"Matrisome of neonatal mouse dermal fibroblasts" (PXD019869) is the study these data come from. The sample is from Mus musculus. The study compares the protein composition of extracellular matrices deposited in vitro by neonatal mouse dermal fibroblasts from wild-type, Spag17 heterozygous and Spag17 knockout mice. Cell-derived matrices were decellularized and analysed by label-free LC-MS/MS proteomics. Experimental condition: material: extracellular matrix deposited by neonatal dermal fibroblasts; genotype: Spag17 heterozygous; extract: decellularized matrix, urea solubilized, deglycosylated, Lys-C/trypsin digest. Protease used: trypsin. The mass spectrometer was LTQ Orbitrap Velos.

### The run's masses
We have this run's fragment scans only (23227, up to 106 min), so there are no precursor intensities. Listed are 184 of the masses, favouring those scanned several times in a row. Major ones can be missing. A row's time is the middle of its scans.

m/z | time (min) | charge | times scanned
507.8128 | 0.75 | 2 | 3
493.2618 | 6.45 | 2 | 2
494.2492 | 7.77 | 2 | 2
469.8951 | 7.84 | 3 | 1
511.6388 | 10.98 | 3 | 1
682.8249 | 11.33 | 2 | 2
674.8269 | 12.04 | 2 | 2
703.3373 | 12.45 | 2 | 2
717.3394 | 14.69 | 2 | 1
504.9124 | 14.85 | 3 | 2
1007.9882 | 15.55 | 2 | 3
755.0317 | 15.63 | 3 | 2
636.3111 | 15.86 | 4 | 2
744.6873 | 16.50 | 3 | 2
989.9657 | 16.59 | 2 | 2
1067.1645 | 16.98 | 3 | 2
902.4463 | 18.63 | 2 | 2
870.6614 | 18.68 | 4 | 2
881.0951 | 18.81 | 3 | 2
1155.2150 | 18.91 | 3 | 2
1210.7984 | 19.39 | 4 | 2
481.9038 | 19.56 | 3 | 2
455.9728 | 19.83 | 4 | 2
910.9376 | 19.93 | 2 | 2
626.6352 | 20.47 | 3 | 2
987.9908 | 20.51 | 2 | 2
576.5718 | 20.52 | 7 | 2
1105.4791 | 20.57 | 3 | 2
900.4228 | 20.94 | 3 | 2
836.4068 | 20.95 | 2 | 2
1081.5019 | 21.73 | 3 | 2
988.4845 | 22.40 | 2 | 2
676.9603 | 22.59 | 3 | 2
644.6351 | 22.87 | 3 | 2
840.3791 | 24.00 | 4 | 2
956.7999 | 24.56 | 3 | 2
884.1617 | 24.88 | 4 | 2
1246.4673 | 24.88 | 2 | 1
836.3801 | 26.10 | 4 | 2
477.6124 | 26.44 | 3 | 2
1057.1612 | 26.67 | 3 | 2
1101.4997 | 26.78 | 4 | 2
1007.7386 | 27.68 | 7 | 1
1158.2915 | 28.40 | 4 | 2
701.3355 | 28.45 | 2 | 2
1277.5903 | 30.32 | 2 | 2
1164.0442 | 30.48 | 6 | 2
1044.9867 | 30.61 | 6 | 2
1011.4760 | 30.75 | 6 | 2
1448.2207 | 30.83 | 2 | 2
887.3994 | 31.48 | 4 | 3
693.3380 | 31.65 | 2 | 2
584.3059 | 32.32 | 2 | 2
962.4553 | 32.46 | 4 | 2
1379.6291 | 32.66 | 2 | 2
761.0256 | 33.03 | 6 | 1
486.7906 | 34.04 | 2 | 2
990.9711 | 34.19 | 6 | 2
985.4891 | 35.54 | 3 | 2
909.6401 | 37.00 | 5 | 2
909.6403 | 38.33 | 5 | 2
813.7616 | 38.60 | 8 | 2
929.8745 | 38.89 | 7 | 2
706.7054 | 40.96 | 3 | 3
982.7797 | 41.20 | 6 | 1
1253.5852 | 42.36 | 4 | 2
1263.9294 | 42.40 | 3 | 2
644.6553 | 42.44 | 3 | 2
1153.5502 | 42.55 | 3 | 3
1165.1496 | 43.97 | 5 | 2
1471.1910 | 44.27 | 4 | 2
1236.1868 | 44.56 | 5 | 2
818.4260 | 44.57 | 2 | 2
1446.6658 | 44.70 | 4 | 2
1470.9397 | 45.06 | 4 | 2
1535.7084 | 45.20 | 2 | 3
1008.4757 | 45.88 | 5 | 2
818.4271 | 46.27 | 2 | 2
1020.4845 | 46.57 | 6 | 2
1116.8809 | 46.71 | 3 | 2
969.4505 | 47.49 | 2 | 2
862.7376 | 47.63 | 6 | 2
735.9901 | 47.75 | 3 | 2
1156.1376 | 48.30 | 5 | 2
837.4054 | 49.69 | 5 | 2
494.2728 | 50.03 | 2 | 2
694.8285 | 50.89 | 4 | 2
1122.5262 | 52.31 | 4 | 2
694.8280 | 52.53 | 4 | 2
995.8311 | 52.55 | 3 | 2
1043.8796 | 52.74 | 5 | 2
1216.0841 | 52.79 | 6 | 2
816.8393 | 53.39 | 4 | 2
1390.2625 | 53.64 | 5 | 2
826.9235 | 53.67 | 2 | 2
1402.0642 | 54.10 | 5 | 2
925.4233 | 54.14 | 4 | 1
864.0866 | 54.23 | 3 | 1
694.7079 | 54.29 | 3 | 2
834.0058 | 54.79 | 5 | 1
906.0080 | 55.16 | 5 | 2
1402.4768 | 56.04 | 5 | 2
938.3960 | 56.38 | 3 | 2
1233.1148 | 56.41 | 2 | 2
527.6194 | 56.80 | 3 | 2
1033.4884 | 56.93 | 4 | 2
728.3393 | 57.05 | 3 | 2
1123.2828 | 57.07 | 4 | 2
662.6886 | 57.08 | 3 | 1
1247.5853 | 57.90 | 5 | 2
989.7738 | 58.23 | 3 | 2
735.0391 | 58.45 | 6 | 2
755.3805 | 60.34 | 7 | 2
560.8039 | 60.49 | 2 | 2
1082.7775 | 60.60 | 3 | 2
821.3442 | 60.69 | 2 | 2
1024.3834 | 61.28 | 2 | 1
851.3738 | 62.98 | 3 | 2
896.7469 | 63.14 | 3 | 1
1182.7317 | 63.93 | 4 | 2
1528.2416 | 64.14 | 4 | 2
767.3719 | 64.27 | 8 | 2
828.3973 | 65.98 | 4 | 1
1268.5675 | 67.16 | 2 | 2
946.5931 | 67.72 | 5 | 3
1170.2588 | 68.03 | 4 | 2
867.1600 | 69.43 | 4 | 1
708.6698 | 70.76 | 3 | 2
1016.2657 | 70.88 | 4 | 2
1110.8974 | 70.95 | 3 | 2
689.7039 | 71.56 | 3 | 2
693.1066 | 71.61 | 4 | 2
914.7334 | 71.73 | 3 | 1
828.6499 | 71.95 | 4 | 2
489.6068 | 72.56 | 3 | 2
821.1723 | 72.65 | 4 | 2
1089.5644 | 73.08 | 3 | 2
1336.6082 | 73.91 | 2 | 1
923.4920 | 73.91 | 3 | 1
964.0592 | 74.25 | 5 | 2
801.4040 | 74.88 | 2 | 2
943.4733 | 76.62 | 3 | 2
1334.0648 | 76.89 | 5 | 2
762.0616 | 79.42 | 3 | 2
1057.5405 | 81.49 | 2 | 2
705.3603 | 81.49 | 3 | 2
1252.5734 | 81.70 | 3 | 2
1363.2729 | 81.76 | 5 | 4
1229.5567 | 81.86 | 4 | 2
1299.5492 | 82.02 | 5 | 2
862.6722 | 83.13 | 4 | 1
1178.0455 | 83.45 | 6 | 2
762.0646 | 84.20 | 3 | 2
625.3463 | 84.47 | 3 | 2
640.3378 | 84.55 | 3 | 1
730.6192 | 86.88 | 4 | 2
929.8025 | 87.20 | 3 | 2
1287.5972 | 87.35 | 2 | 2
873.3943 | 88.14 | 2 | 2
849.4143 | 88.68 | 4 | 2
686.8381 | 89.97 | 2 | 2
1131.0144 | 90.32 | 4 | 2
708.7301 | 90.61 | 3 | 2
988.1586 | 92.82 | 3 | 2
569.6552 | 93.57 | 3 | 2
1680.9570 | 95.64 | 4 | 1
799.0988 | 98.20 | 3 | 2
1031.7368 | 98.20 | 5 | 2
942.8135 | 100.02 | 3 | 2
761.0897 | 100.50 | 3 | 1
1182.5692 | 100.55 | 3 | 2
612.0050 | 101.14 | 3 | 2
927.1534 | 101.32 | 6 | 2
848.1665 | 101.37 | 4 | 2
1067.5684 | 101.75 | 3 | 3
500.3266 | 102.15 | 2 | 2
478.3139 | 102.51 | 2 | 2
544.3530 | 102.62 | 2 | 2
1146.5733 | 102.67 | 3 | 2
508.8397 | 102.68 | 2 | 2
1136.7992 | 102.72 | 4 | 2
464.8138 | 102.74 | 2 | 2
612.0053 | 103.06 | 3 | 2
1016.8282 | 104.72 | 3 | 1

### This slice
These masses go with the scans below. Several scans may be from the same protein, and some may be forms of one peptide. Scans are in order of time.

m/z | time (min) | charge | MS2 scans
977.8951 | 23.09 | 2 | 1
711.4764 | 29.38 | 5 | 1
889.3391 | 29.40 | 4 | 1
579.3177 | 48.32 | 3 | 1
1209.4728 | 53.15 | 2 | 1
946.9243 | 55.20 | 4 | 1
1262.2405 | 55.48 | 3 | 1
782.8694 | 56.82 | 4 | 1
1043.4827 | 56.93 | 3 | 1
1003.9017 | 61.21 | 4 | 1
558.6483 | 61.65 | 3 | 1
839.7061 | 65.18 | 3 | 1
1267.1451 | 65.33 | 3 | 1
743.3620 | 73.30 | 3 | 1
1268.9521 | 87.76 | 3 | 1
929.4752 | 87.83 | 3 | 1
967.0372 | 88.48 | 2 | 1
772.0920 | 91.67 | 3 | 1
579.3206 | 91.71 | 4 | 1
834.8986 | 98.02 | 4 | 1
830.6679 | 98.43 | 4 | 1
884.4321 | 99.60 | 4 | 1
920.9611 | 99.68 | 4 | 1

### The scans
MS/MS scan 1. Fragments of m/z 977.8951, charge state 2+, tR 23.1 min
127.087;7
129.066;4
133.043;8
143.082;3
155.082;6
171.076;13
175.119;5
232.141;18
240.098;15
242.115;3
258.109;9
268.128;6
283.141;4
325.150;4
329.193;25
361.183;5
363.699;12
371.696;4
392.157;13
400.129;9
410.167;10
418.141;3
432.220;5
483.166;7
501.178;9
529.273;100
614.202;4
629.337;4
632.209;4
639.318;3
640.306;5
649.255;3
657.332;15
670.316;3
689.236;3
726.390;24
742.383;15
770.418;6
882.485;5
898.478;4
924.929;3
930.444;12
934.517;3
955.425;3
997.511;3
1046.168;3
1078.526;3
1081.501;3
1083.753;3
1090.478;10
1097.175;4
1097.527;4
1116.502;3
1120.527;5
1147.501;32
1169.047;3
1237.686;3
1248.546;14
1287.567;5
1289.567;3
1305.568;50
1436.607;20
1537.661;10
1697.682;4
Peptide call: EQC(cam)TMGTGC(cam)C(cam)LQPAEGR
Assignment confidence: almost certain
Fragment ions: 133.043 [imm. C(cam)] | 175.119 [y1] | 232.141 [y2] | 240.098 [b2-H2O] | 258.109 [b2] | 361.183 [y3] | 400.129 [b3-H2O] | 418.141 [b3] | 432.220 [y4] | 501.178 [b4-H2O] | 529.273 [y5] | 639.318 [y6-H2O] | 640.306 [y6-NH3] | 657.332 [y6] | 689.236 [b6-H2O] | 770.418 [y7] | 930.444 [y8] | 1090.478 [y9] | 1147.501 [y10] | 1248.546 [y11] | 1287.567 [y12-H2O] | 1305.568 [y12] | 1436.607 [y13] | 1537.661 [y14] | 1697.682 [y15]

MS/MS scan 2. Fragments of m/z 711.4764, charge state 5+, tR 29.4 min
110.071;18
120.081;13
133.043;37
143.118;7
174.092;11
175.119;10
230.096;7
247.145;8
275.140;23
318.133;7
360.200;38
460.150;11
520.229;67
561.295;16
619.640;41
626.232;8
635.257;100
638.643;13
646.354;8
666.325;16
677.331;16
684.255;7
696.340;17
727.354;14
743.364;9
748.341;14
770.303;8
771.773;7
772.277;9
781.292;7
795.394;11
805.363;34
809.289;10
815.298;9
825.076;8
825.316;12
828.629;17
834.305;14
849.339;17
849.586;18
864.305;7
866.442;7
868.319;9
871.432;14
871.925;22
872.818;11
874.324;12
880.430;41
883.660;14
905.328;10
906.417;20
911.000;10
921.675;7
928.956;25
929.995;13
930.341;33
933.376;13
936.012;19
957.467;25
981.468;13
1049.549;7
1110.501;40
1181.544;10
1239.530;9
Peptide call: C(cam)PSDC(cam)HGQGRC(cam)EDGQC(cam)IC(cam)HEGFTGLDC(cam)GQR
Assignment confidence: highly likely
Fragment ions: 110.071 [imm. H] | 120.081 [imm. F] | 133.043 [a1] | 175.119 [y1] | 230.096 [a2] | 318.133 [y5(2+)] | 360.200 [y3] | 460.150 [b4] | 520.229 [y4] | 635.257 [y5] | 748.341 [y6] | 772.277 [b19(3+)] | 805.363 [y7] | 815.298 [b20(3+)] | 834.305 [b21(3+)] | 864.305 [b15-NH3(2+)] | 872.818 [b15(2+)] | 906.417 [y8] | 936.012 [b24(3+)] | 1110.501 [y10] | 1239.530 [y11]

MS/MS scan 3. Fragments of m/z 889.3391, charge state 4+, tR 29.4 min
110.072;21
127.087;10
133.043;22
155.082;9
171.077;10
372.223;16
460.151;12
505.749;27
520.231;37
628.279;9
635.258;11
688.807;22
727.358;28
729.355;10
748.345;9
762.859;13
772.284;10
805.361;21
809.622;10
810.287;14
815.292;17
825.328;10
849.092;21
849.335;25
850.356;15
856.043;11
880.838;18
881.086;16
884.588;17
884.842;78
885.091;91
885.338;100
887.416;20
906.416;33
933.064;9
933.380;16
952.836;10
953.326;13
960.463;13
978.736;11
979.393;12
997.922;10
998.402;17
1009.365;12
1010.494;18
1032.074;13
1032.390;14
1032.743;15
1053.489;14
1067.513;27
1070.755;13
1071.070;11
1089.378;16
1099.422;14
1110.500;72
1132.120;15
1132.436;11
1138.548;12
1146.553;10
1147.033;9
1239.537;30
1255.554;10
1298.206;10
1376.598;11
Peptide call: C(cam)PSDC(cam)HGQGRC(cam)EDGQC(cam)IC(cam)HEGFTGLDC(cam)GQR isolated at M+1
Assignment confidence: more likely than not
Competing matches: C(cam)PSDC(cam)HGQ(deam)GRC(cam)EDGQC(cam)IC(cam)HEGFTGLDC(cam)GQR, less likely
Fragment ions (top candidate): 110.072 [imm. H] | 133.043 [a1] | 460.151 [b4] | 520.231 [y4] | 635.258 [y5] | 688.807 [y12(2+)] | 748.345 [y6] | 772.284 [b19(3+)] | 805.361 [y7] | 815.292 [b20(3+)] | 849.092 [y29(4+)] | 849.335 [y29(4+) iso1] | 884.588 [prec-H2O(4+)] | 884.842 [prec-NH3(4+)] | 885.091 [prec-NH3(4+) iso1] | 885.338 [prec-NH3(4+) iso2] | 906.416 [y8] | 933.064 [y24(3+)] | 952.836 [b16(2+)] | 978.736 [y25(3+)] | 997.922 [y17(2+)] | 1009.365 [b17(2+)] | 1032.074 [y26(3+)] | 1053.489 [y9] | 1089.378 [b18(2+)] | 1099.422 [y28(3+)] | 1110.500 [y10] | 1239.537 [y11] | 1376.598 [y12]

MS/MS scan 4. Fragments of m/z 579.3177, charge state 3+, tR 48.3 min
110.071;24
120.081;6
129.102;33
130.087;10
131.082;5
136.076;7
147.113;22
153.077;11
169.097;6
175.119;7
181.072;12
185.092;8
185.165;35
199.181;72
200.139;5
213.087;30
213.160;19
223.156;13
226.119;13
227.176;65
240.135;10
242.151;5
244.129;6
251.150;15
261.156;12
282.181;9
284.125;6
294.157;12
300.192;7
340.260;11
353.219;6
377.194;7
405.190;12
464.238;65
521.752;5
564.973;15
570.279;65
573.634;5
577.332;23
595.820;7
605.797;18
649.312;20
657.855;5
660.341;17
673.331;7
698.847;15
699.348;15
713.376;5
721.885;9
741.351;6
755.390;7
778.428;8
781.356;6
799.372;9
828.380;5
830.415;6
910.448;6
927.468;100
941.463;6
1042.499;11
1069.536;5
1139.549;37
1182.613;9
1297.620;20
Peptide call: LLIVSAPDPSNRYYK
Assignment confidence: almost certain
Fragment ions: 129.102 [y1-H2O] | 130.087 [y1-NH3] | 136.076 [imm. Y] | 147.113 [y1] | 169.097 [int AP] | 185.092 [int PS] | 185.165 [int IV-CO] | 199.181 [a2] | 213.087 [int PD] | 213.160 [int IV] | 227.176 [b2] | 282.181 [int IVS-H2O] | 284.125 [int APD] | 300.192 [int IVS] | 340.260 [b3] | 464.238 [y7(2+)] | 521.752 [y8(2+)] | 570.279 [y9(2+)] | 605.797 [y10(2+)] | 649.312 [y11(2+)] | 698.847 [y12(2+)] | 699.348 [y12(2+) iso1] | 755.390 [y13(2+)] | 830.415 [y6] | 910.448 [y7-NH3] | 927.468 [y7] | 1042.499 [y8] | 1139.549 [y9] | 1297.620 [y11]

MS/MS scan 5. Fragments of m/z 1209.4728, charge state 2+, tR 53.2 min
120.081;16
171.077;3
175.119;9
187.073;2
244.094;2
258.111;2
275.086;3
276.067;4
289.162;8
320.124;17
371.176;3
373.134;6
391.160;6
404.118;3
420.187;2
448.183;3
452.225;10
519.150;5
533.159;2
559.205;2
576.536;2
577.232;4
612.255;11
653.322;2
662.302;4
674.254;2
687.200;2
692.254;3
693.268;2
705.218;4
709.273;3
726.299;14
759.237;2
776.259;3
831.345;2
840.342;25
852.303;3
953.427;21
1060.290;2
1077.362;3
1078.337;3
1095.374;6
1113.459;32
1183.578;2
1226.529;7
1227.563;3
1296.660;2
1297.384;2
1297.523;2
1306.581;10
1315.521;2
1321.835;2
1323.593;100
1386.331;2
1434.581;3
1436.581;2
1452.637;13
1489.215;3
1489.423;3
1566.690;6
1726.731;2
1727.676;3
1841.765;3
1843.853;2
Peptide call: DGFAGEDC(cam)NEPLC(cam)LNNC(cam)YNR
Assignment confidence: almost certain
Fragment ions: 120.081 [imm. F] | 175.119 [y1] | 187.073 [int GE] | 244.094 [int NE] | 258.111 [int AGE] | 276.067 [int DC(cam)] | 289.162 [y2] | 320.124 [b3] | 371.176 [int PLC(cam)] | 373.134 [int AGED] | 391.160 [b4] | 420.187 [a5] | 448.183 [b5] | 452.225 [y3] | 519.150 [int EDC(cam)N] | 577.232 [b6] | 612.255 [y4] | 662.302 [y10(2+)] | 692.254 [b7] | 709.273 [y5-NH3] | 726.299 [y5] | 840.342 [y6] | 953.427 [y7] | 1077.362 [b10-H2O] | 1078.337 [b10-NH3] | 1095.374 [b10] | 1113.459 [y8] | 1226.529 [y9] | 1306.581 [y10-NH3] | 1323.593 [y10] | 1452.637 [y11] | 1566.690 [y12] | 1726.731 [y13]

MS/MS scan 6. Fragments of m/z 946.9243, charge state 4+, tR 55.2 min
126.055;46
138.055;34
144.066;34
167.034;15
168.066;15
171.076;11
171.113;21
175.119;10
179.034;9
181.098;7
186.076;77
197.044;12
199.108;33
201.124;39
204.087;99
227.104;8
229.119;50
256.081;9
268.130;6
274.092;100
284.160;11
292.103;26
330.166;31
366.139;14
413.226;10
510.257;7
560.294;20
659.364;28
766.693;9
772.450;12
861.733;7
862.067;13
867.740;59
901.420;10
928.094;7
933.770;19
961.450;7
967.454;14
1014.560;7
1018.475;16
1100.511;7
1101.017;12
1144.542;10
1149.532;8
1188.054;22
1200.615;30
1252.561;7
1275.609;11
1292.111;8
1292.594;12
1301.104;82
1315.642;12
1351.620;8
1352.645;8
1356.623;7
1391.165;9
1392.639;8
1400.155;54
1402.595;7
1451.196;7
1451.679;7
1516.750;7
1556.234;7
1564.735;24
Peptide call: DLTPTPESSGSFQEHTVDGENQIVFTHR plus O-linked sugar of composition HexNAc1Hex1NeuAc1 (+656.228 Da), site not determined
Assignment confidence: highly likely
Fragment ions: 138.055 [HexNAc fragment] | 144.066 [HexNAc fragment] | 168.066 [HexNAc-2H2O] | 171.113 [int TP-CO] | 175.119 [y1] | 181.098 [int TP-H2O] | 186.076 [HexNAc-H2O] | 199.108 [int TP] | 201.124 [a2] | 204.087 [HexNAc] | 227.104 [int PE] | 229.119 [b2] | 274.092 [NeuAc-H2O] | 292.103 [NeuAc] | 330.166 [b3] | 366.139 [HexHexNAc] | 413.226 [y3] | 510.257 [b5-H2O] | 560.294 [y4] | 659.364 [y5] | 772.450 [y6] | 867.740 [y23(3+)] | 901.420 [y24(3+)] | 933.770 [y25(3+)] | 967.454 [y26(3+)] | 1101.017 [y19(2+)] | 1144.542 [y20(2+)] | 1188.054 [y21(2+)] | 1200.615 [y10] | 1292.594 [y23-NH3(2+)] | 1301.104 [y23(2+)] | 1315.642 [y11] | 1351.620 [y24(2+)] | 1400.155 [y25(2+)] | 1564.735 [Y0(2+)]

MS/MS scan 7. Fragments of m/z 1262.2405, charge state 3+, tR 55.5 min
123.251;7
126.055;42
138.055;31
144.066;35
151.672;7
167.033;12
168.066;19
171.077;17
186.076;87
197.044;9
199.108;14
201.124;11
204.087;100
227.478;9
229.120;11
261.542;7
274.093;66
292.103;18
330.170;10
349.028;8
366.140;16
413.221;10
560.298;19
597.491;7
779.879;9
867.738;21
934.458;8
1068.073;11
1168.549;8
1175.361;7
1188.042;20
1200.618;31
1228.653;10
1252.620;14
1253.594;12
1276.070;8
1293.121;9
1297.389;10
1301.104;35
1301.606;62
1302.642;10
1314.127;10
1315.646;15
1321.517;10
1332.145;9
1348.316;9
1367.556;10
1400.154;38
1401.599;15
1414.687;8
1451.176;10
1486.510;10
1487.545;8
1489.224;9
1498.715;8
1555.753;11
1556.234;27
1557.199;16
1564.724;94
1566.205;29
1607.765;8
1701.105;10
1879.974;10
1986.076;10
Peptide call: none found

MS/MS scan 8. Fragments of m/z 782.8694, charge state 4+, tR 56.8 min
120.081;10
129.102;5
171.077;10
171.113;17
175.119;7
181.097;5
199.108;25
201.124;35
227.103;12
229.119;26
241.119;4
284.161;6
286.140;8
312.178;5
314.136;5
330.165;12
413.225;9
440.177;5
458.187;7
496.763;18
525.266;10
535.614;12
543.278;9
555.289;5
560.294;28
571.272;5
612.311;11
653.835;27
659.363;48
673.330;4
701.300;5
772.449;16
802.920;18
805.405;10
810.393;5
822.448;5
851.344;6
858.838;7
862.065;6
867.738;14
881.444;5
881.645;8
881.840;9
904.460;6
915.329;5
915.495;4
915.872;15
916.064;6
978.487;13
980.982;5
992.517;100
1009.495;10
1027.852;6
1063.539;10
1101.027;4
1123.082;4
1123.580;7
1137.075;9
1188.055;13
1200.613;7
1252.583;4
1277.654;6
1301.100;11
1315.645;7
Peptide call: DLTPTPESSGSFQEHTVDGENQIVFTHR
Assignment confidence: almost certain
Fragment ions: 120.081 [imm. F] | 175.119 [y1] | 201.124 [a2] | 229.119 [b2] | 312.178 [y2] | 314.136 [int PES] | 330.165 [b3] | 413.225 [y3] | 458.187 [int PESSG] | 560.294 [y4] | 659.363 [y5] | 772.449 [y6] | 867.738 [y23(3+)] | 1101.027 [y19(2+)] | 1188.055 [y21(2+)] | 1200.613 [y10] | 1252.583 [y22(2+)] | 1301.100 [y23(2+)] | 1315.645 [y11]

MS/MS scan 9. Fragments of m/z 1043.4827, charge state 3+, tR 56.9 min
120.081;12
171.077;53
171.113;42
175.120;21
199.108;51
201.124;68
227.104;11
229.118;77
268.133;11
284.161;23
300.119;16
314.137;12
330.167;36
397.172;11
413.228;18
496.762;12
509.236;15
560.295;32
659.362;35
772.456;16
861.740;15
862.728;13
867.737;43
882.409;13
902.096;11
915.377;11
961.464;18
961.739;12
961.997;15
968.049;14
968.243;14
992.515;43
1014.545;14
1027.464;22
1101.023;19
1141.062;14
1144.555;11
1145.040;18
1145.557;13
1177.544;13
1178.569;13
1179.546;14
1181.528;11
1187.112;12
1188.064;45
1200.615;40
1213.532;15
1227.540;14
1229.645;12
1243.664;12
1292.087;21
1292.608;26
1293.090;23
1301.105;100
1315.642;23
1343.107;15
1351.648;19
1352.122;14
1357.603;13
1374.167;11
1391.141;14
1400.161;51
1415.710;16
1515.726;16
The same neutral mass as scan 8, at another charge and at about the same time. Recurring here: scan 8's y4, y5, y6, y10, y11, y19(2+), y21(2+) and y23(2+).
Peptide call: DLTPTPESSGSFQEHTVDGENQIVFTHR
Assignment confidence: highly likely
Fragment ions: 120.081 [imm. F] | 171.113 [int TP-CO] | 175.120 [y1] | 199.108 [int TP] | 201.124 [a2] | 227.104 [int PE] | 229.118 [b2] | 314.137 [int PES] | 330.167 [b3] | 413.228 [y3] | 560.295 [y4] | 659.362 [y5] | 772.456 [y6] | 1014.545 [y8] | 1101.023 [y19(2+)] | 1144.555 [y20(2+)] | 1179.546 [y21-NH3(2+)] | 1188.064 [y21(2+)] | 1200.615 [y10] | 1292.087 [y23-H2O(2+)] | 1292.608 [y23-NH3(2+)] | 1301.105 [y23(2+)] | 1315.642 [y11] | 1343.107 [y24-NH3(2+)] | 1351.648 [y24(2+)] | 1391.141 [y25-H2O(2+)] | 1400.161 [y25(2+)]

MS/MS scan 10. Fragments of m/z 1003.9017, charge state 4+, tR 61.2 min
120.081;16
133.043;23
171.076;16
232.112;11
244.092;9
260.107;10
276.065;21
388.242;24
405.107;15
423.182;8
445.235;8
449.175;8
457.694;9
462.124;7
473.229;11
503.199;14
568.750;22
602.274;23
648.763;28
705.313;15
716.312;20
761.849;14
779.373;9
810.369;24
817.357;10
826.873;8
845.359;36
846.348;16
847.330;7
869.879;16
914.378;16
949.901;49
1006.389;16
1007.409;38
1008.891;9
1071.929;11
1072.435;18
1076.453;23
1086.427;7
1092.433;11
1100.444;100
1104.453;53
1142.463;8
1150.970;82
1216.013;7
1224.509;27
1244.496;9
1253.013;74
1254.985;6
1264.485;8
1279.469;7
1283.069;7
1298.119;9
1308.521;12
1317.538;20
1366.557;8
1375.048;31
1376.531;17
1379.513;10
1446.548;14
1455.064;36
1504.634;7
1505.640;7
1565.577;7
Peptide call: GRC(cam)VENEC(cam)VC(cam)DEGFTGEDC(cam)SELIC(cam)PNDC(cam)FDRGR
Assignment confidence: almost certain
Fragment ions: 120.081 [imm. F] | 133.043 [imm. C(cam)] | 232.112 [int C(cam)V-CO] | 244.092 [int EN] | 260.107 [int C(cam)V] | 276.065 [int C(cam)D] | 388.242 [y3] | 405.107 [int C(cam)DE] | 423.182 [b7(2+)] | 445.235 [a4] | 473.229 [b4] | 503.199 [b8(2+)] | 568.750 [y9(2+)] | 602.274 [b5] | 648.763 [y10(2+)] | 705.313 [y11(2+)] | 716.312 [b6] | 761.849 [y12(2+)] | 810.369 [y6] | 817.357 [y13-H2O(2+)] | 845.359 [b7] | 869.879 [y14(2+)] | 949.901 [y15(2+)] | 1007.409 [y16(2+)] | 1071.929 [y17(2+)] | 1072.435 [y17(2+) iso1] | 1100.444 [y18(2+)] | 1104.453 [b9] | 1142.463 [y19-NH3(2+)] | 1150.970 [y19(2+)] | 1224.509 [y20(2+)] | 1244.496 [y21-NH3(2+)] | 1253.013 [y21(2+)] | 1264.485 [b10] | 1308.521 [y22-H2O(2+)] | 1317.538 [y22(2+)] | 1375.048 [y23(2+)] | 1379.513 [b11] | 1446.548 [y24-NH3(2+)] | 1455.064 [y24(2+)] | 1565.577 [b13]

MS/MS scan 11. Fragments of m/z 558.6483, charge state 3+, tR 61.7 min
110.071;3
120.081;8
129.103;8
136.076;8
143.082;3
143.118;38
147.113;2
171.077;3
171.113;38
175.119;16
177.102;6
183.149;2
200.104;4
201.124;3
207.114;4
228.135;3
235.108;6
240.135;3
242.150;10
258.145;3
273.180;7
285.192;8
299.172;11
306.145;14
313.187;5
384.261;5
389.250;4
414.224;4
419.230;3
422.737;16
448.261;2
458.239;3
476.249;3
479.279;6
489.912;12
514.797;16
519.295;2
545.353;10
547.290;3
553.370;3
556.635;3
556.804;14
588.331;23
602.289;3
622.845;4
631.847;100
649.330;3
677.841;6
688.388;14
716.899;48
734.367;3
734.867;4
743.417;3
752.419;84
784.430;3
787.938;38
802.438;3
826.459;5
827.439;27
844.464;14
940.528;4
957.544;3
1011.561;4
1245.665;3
Peptide call: VAAGISFAIPSDRITR
Assignment confidence: almost certain
Fragment ions: 120.081 [imm. F] | 143.082 [int AA] | 143.118 [a2] | 171.113 [b2] | 175.119 [y1] | 200.104 [int AAG] | 201.124 [int IS] | 207.114 [int SF-CO] | 235.108 [int SF] | 240.135 [int GIS-H2O] | 242.150 [b3] | 258.145 [int GIS] | 273.180 [y4(2+)] | 299.172 [b4] | 306.145 [int SFA] | 313.187 [int AAGI] | 389.250 [y3] | 414.224 [y7-NH3(2+)] | 419.230 [int ISFA] | 422.737 [y7(2+)] | 479.279 [y8(2+)] | 514.797 [y9(2+)] | 545.353 [y4] | 588.331 [y10(2+)] | 622.845 [y11-H2O(2+)] | 631.847 [y11(2+)] | 688.388 [y12(2+)] | 716.899 [y13(2+)] | 743.417 [y14-H2O(2+)] | 752.419 [y14(2+)] | 787.938 [y15(2+)] | 826.459 [y7-H2O] | 827.439 [y7-NH3] | 844.464 [y7] | 940.528 [y8-NH3] | 957.544 [y8] | 1011.561 [y9-NH3] | 1245.665 [y11-NH3]

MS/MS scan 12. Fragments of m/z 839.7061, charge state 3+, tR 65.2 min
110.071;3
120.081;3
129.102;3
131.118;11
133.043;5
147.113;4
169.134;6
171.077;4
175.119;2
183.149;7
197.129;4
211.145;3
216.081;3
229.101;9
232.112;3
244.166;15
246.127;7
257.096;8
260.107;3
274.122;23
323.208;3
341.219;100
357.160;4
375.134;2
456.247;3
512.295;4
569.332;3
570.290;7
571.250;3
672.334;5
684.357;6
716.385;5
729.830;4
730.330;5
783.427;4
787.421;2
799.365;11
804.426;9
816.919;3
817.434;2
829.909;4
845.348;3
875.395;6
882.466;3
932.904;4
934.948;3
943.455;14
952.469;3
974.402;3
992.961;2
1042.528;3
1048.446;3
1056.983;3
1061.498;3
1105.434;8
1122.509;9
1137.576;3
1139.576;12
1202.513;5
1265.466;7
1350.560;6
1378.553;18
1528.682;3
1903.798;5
Peptide call: IC(cam)MEDGRWSGGEPVC(cam)VDIDPPK
Assignment confidence: almost certain
Fragment ions: 129.102 [y1-H2O] | 133.043 [imm. C(cam)] | 147.113 [y1] | 169.134 [int PV-CO] | 197.129 [int PV] | 232.112 [int VC(cam)-CO] | 244.166 [y2] | 246.127 [a2] | 260.107 [int VC(cam)] | 274.122 [b2] | 323.208 [y3-H2O] | 341.219 [y3] | 357.160 [int PVC(cam)] | 375.134 [int C(cam)VD] | 456.247 [y4] | 569.332 [y5] | 570.290 [y10(2+)] | 684.357 [y6] | 783.427 [y7] | 934.948 [y17(2+)] | 943.455 [y8] | 1042.528 [y9] | 1048.446 [b8] | 1056.983 [y19(2+)] | 1122.509 [y20(2+)] | 1139.576 [y10] | 1202.513 [y21(2+)] | 1350.560 [a12] | 1378.553 [b12]

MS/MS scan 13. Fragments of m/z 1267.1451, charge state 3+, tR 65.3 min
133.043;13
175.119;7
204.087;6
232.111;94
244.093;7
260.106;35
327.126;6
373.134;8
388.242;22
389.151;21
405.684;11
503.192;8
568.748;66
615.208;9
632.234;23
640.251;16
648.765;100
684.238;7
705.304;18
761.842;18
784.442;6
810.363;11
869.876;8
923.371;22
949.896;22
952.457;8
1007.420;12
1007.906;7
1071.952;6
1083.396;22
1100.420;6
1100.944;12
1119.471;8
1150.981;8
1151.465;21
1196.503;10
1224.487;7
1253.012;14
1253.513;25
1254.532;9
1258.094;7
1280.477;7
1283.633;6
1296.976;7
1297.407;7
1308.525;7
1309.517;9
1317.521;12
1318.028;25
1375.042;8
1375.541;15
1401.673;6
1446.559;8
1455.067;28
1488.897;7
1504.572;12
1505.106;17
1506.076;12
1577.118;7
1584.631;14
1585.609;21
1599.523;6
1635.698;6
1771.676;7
Against scan 10, the neutral mass is about 213.16 Da lighter. The peaks in common include scan 10's y16(2+), y17(2+), y19(2+), y20(2+), y21(2+), y22(2+), y23(2+) and y24(2+).
Peptide call: C(cam)VENEC(cam)VC(cam)DEGFTGEDC(cam)SELIC(cam)PNDC(cam)FDRGR
Assignment confidence: highly likely
Fragment ions: 133.043 [a1] | 175.119 [y1] | 232.111 [a2] | 244.093 [int EN] | 260.106 [b2] | 373.134 [int ENE] | 388.242 [y3] | 389.151 [b3] | 405.684 [y6(2+)] | 503.192 [b4] | 568.748 [y9(2+)] | 615.208 [b5-NH3] | 632.234 [b5] | 640.251 [y10-NH3(2+)] | 648.765 [y10(2+)] | 705.304 [y11(2+)] | 761.842 [y12(2+)] | 810.363 [y6] | 869.876 [y14(2+)] | 949.896 [y15(2+)] | 1007.420 [y16(2+)] | 1071.952 [y17(2+)] | 1119.471 [y9-NH3] | 1150.981 [y19(2+)] | 1224.487 [y20(2+)] | 1253.012 [y21(2+)] | 1253.513 [y21(2+) iso1] | 1308.525 [y22-H2O(2+)] | 1317.521 [y22(2+)] | 1318.028 [y22(2+) iso1] | 1375.042 [y23(2+)] | 1375.541 [y23(2+) iso1] | 1446.559 [y24-NH3(2+)] | 1455.067 [y24(2+)] | 1504.572 [y25(2+)] | 1584.631 [y26(2+)]

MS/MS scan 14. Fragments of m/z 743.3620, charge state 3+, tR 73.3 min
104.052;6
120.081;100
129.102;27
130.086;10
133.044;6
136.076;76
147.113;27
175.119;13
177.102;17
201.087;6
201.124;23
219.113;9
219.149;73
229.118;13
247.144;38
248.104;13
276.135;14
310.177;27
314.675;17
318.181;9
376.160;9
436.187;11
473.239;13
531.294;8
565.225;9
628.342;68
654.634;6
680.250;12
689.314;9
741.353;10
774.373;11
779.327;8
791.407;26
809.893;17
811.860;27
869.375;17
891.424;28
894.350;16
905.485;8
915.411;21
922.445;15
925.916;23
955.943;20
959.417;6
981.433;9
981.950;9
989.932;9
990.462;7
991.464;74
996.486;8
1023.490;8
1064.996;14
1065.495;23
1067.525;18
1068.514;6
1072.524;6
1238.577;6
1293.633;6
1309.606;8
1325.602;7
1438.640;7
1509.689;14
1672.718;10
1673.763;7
Peptide call: VFAEYASFRLEPESEYYK
Assignment confidence: highly likely
Fragment ions: 120.081 [imm. F] | 129.102 [y1-H2O] | 130.086 [y1-NH3] | 136.076 [imm. Y] | 147.113 [y1] | 201.087 [int AE] | 219.113 [int FA] | 219.149 [a2] | 247.144 [b2] | 310.177 [y2] | 318.181 [b3] | 473.239 [y3] | 689.314 [y5] | 774.373 [y12(2+)] | 809.893 [y13(2+)] | 891.424 [y14(2+)] | 955.943 [y15(2+)] | 991.464 [y16(2+)] | 1064.996 [y17(2+)] | 1065.495 [y17(2+) iso1]

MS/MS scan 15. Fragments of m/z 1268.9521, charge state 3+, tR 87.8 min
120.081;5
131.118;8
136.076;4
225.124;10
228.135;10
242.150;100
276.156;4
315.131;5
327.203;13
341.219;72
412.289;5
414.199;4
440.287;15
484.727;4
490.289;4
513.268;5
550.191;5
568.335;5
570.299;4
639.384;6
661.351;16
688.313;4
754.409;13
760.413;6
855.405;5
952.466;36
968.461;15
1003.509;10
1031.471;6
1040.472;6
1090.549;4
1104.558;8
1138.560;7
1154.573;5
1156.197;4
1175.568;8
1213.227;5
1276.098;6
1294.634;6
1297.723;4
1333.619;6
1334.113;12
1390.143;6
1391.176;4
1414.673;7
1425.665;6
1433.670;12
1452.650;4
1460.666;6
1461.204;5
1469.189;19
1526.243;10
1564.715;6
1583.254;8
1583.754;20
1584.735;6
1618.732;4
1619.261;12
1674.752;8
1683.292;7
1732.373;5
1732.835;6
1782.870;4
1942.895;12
Peptide call: no reliable match

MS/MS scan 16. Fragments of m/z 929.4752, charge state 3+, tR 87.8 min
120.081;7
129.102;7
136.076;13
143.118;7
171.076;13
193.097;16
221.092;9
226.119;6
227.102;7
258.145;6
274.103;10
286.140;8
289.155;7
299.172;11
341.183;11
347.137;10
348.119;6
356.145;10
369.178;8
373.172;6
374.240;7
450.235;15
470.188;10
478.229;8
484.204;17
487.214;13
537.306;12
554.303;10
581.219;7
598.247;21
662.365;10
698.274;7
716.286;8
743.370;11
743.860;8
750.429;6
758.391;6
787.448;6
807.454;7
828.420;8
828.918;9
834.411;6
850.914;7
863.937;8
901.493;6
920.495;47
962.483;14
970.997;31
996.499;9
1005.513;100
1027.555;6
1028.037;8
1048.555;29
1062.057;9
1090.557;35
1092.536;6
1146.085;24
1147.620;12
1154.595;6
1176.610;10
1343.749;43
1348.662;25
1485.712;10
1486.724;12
Peptide call: ESGLNMTLPEENQPVVFNHIYNIK
Assignment confidence: highly likely
Fragment ions: 120.081 [imm. F] | 129.102 [y1-H2O] | 136.076 [imm. Y] | 258.145 [int SGL] | 274.103 [b3] | 347.137 [int NMT] | 356.145 [int PEE] | 369.178 [b4-H2O] | 374.240 [y3] | 470.188 [int PEEN] | 484.204 [b5-NH3] | 537.306 [y4] | 598.247 [int PEENQ] | 716.286 [b7-NH3] | 787.448 [y6] | 901.493 [y7] | 962.483 [y16-NH3(2+)] | 970.997 [y16(2+)] | 1027.555 [y17(2+)] | 1048.555 [y8] | 1147.620 [y9] | 1343.749 [y11]

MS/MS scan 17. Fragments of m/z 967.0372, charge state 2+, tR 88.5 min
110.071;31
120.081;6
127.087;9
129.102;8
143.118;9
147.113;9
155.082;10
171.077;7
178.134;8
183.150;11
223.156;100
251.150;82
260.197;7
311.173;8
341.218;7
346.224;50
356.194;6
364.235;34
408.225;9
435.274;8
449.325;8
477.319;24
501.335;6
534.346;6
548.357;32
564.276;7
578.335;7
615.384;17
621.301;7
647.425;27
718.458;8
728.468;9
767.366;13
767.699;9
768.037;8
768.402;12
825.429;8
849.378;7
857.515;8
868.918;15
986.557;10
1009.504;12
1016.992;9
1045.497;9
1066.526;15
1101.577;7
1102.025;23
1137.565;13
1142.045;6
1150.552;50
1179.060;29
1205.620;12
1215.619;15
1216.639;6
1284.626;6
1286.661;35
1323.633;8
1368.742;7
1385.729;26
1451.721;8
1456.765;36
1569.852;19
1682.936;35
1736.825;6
Peptide call: HILLAVANDEELNQLLK
Assignment confidence: almost certain
Fragment ions: 110.071 [imm. H] | 129.102 [y1-H2O] | 147.113 [y1] | 223.156 [a2] | 251.150 [b2] | 260.197 [y2] | 346.224 [b3-H2O] | 356.194 [int LNQ] | 364.235 [b3] | 449.325 [a4] | 477.319 [b4] | 548.357 [b5] | 615.384 [y5] | 647.425 [b6] | 718.458 [b7] | 728.468 [y6] | 857.515 [y7] | 986.557 [y8] | 1101.577 [y9] | 1205.620 [b11] | 1215.619 [y10] | 1286.661 [y11] | 1385.729 [y12] | 1456.765 [y13] | 1569.852 [y14] | 1682.936 [y15]

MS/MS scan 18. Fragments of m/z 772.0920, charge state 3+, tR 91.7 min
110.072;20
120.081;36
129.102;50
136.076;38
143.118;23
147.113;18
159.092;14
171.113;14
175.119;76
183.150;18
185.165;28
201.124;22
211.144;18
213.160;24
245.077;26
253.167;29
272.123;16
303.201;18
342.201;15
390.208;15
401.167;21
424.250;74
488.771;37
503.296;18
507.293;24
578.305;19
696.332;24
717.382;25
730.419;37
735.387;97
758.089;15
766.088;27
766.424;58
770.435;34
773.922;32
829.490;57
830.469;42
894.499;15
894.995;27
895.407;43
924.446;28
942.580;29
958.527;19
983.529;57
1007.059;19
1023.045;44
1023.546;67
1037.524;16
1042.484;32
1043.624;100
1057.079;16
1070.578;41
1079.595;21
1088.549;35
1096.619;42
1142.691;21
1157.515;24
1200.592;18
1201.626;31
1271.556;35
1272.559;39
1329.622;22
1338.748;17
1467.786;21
Peptide call: IREQQLSAGIIEELRQFQR
Assignment confidence: almost certain
Fragment ions: 120.081 [imm. F] | 143.118 [int GI-CO] | 171.113 [int GI] | 175.119 [y1] | 201.124 [int LS] | 253.167 [b2-NH3] | 424.250 [y6(2+)] | 488.771 [y7(2+)] | 578.305 [y4] | 717.382 [y5-NH3] | 730.419 [y12(2+)] | 766.088 [prec-H2O(3+)] | 766.424 [prec-NH3(3+)] | 773.922 [y13(2+)] | 830.469 [y14(2+)] | 894.499 [y15(2+)] | 894.995 [y15(2+) iso1] | 958.527 [y16(2+)] | 983.529 [b9] | 1023.045 [y17(2+)] | 1023.546 [y17(2+) iso1] | 1070.578 [b18(2+)] | 1079.595 [b10-NH3] | 1088.549 [y8-NH3] | 1096.619 [b10] | 1201.626 [y9-NH3] | 1338.748 [b12] | 1467.786 [b13]

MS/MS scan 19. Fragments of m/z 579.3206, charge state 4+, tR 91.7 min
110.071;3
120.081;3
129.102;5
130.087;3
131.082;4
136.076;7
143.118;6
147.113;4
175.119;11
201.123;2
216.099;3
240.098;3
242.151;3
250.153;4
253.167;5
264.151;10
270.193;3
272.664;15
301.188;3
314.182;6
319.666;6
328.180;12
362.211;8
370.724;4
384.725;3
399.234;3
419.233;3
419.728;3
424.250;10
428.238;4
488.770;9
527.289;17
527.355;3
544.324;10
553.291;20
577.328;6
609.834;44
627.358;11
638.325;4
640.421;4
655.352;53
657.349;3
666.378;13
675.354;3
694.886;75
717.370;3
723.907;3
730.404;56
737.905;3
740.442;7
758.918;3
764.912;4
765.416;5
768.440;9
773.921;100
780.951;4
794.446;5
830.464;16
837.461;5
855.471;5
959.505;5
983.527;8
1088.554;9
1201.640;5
Same neutral mass as scan 18, in a different charge state and at about the same time. Shared peaks include scan 18's b9, y1, y6(2+), y7(2+), y12(2+), y13(2+) and y14(2+).
Peptide call: IREQQLSAGIIEELRQFQR
Assignment confidence: almost certain
Fragment ions: 120.081 [imm. F] | 175.119 [y1] | 201.123 [int LS] | 216.099 [int SAG] | 242.151 [int QL] | 253.167 [b2-NH3] | 264.151 [b4(2+)] | 270.193 [b2] | 319.666 [b5-NH3(2+)] | 328.180 [b5(2+)] | 384.725 [b6(2+)] | 399.234 [b3] | 419.233 [b7-H2O(2+)] | 419.728 [b7-NH3(2+)] | 424.250 [y6(2+)] | 428.238 [b7(2+)] | 488.770 [y7(2+)] | 527.289 [b4] | 553.291 [y8(2+)] | 609.834 [y9(2+)] | 627.358 [a5] | 638.325 [b5-NH3] | 655.352 [b5] | 666.378 [y10(2+)] | 694.886 [y11(2+)] | 730.404 [y12(2+)] | 740.442 [a6] | 764.912 [y13-H2O(2+)] | 765.416 [y13-H2O(2+) iso1] | 768.440 [b6] | 773.921 [y13(2+)] | 830.464 [y14(2+)] | 837.461 [b7-H2O] | 855.471 [b7] | 959.505 [y7-NH3] | 983.527 [b9] | 1088.554 [y8-NH3] | 1201.640 [y9-NH3]

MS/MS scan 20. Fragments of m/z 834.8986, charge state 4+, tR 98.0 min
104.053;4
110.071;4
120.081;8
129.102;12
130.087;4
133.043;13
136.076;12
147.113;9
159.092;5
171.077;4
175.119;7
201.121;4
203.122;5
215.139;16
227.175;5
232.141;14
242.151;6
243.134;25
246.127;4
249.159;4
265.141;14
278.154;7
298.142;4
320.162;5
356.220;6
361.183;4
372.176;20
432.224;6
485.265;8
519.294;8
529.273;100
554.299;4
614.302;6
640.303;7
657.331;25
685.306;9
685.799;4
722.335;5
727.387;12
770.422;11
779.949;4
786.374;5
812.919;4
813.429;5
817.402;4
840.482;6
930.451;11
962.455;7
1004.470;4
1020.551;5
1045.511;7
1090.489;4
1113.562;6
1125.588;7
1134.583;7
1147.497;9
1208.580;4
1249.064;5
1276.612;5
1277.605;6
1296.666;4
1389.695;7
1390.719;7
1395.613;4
Against scan 1, this peptide measures about 1381.79 Da heavier. The peaks in common include that scan's y3, y4, y5, y6, y7, y8, y9 and y10.
Peptide call: LEELELLVSSLREQC(cam)TMGTGC(cam)C(cam)LQPAEGR
Assignment confidence: almost certain
Fragment ions: 104.053 [imm. M] | 133.043 [imm. C(cam)] | 175.119 [y1] | 215.139 [a2] | 227.175 [int LL] | 232.141 [y2] | 242.151 [int LQ] | 243.134 [b2] | 265.141 [y5(2+)] | 298.142 [int PAE] | 320.162 [y6-H2O(2+)] | 356.220 [int LEL] | 361.183 [y3] | 372.176 [b3] | 432.224 [y4] | 485.265 [b4] | 529.273 [y5] | 614.302 [b5] | 640.303 [y6-NH3] | 657.331 [y6] | 727.387 [b6] | 770.422 [y7] | 930.451 [y8] | 1090.489 [y9] | 1147.497 [y10] | 1249.064 [y22(2+)]

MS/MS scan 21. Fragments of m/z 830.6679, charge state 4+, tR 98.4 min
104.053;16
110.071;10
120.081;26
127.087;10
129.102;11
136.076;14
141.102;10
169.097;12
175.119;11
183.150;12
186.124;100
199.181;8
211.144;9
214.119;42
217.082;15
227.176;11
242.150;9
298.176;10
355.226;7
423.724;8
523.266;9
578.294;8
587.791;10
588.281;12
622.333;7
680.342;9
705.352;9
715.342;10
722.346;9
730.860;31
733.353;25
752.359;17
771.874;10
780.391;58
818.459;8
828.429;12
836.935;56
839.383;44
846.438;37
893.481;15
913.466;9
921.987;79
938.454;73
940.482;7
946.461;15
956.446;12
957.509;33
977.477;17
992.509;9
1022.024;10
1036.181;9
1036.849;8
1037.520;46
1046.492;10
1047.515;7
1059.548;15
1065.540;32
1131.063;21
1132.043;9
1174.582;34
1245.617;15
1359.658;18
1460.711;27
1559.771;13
Peptide call: NVPLSSGSGFIMSEAGLIVTNAHVVSSSSTASGR
Assignment confidence: almost certain
Fragment ions: 104.053 [imm. M] | 110.071 [imm. H] | 120.081 [imm. F] | 175.119 [y1] | 183.150 [int PL-CO] | 186.124 [a2] | 199.181 [int LI-CO] | 211.144 [int PL] | 214.119 [b2] | 217.082 [int SE] | 227.176 [int LI] | 242.150 [int AGL] | 298.176 [int PLS] | 578.294 [y6] | 587.791 [y12(2+)] | 680.342 [y14(2+)] | 722.346 [y15-NH3(2+)] | 730.860 [y15(2+)] | 752.359 [y8] | 771.874 [y16-NH3(2+)] | 780.391 [y16(2+)] | 828.429 [y17-NH3(2+)] | 836.935 [y17(2+)] | 839.383 [y9] | 893.481 [y18(2+)] | 913.466 [y19-NH3(2+)] | 921.987 [y19(2+)] | 938.454 [y10] | 946.461 [b10] | 957.509 [y20(2+)] | 1022.024 [y21(2+)] | 1036.181 [y32(3+)] | 1037.520 [y11] | 1059.548 [b11] | 1065.540 [y22(2+)] | 1131.063 [y23(2+)] | 1174.582 [y12] | 1245.617 [y13] | 1359.658 [y14] | 1460.711 [y15] | 1559.771 [y16]

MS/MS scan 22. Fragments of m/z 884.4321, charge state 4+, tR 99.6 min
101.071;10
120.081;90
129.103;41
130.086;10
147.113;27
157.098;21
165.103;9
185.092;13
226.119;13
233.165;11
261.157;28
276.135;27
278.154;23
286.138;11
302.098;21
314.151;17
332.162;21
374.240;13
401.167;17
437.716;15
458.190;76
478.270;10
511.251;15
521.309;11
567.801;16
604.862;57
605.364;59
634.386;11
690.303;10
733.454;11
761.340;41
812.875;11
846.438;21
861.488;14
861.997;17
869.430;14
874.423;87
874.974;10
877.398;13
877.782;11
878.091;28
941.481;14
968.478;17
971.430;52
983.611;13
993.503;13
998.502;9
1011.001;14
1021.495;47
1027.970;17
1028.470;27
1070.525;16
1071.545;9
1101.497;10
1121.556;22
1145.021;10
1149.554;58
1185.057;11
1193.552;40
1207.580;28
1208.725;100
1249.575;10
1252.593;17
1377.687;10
Peptide call: unidentified

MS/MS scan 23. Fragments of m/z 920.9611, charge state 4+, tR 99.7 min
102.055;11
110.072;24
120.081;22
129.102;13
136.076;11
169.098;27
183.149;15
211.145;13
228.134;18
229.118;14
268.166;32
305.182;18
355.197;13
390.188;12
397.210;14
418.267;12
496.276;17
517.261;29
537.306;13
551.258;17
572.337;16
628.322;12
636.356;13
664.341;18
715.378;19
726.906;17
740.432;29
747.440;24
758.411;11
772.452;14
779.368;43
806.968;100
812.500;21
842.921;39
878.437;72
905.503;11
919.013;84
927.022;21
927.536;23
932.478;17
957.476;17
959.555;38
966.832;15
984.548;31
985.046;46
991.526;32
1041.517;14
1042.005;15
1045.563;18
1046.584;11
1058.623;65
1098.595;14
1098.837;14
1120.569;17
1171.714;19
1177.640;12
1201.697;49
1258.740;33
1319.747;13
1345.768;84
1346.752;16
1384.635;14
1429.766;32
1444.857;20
Peptide call: unidentified

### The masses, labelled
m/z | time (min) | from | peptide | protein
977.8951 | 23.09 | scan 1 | EQC(cam)TMGTGC(cam)C(cam)LQPAEGR | Tnc
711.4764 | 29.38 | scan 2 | C(cam)PSDC(cam)HGQGRC(cam)EDGQC(cam)IC(cam)HEGFTGLDC(cam)GQR | Tnc
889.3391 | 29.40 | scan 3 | C(cam)PSDC(cam)HGQGRC(cam)EDGQC(cam)IC(cam)HEGFTGLDC(cam)GQR isolated at M+1 (modification uncertain) | Tnc
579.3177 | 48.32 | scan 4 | LLIVSAPDPSNRYYK | Srpx2
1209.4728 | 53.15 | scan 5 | DGFAGEDC(cam)NEPLC(cam)LNNC(cam)YNR | Tnc
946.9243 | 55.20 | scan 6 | DLTPTPESSGSFQEHTVDGENQIVFTHR, carrying O-linked sugar of composition HexNAc1Hex1NeuAc1 (+656.228 Da) at an undetermined site | Tnc
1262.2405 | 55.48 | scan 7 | no label | -
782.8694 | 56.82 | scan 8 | DLTPTPESSGSFQEHTVDGENQIVFTHR | Tnc
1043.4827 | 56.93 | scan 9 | DLTPTPESSGSFQEHTVDGENQIVFTHR | Tnc
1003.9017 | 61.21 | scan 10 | GRC(cam)VENEC(cam)VC(cam)DEGFTGEDC(cam)SELIC(cam)PNDC(cam)FDRGR | Tnc
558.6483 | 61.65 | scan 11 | VAAGISFAIPSDRITR | Htra3
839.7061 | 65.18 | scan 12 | IC(cam)MEDGRWSGGEPVC(cam)VDIDPPK | Srpx2
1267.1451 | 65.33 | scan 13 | C(cam)VENEC(cam)VC(cam)DEGFTGEDC(cam)SELIC(cam)PNDC(cam)FDRGR | Tnc
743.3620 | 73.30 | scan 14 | VFAEYASFRLEPESEYYK | Angptl2
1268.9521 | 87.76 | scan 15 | no label | -
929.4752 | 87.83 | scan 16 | ESGLNMTLPEENQPVVFNHIYNIK | Tnc
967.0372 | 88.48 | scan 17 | HILLAVANDEELNQLLK | Macroh2a1 (or a close relative)
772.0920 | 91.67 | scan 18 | IREQQLSAGIIEELRQFQR | Srpx2
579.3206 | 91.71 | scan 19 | IREQQLSAGIIEELRQFQR | Srpx2
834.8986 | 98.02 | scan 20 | LEELELLVSSLREQC(cam)TMGTGC(cam)C(cam)LQPAEGR | Tnc
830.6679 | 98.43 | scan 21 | NVPLSSGSGFIMSEAGLIVTNAHVVSSSSTASGR | Htra3
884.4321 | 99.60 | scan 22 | no label | -
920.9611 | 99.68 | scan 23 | no label | -

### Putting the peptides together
- Scans 1, 2, 3, 5, 6, 8, 9, 10, 13, 16 and 20: 8 peptides of Tenascin (Tnc, Q80YX1). These scans cover residues 34-57, 76-103, 126-154, 272-324 and 563-592 of its 2110 residues.
- Scans 4, 12, 18 and 19: 3 peptides of Sushi repeat-containing protein SRPX2 (Srpx2, Q8R054). These scans cover residues 165-186, 347-361 and 395-413 of its 468 residues.
- Scans 11 and 21: 2 peptides of Serine protease HTRA3 (Htra3, Q9D236). These scans cover residues 175-208 and 330-345 of its 459 residues.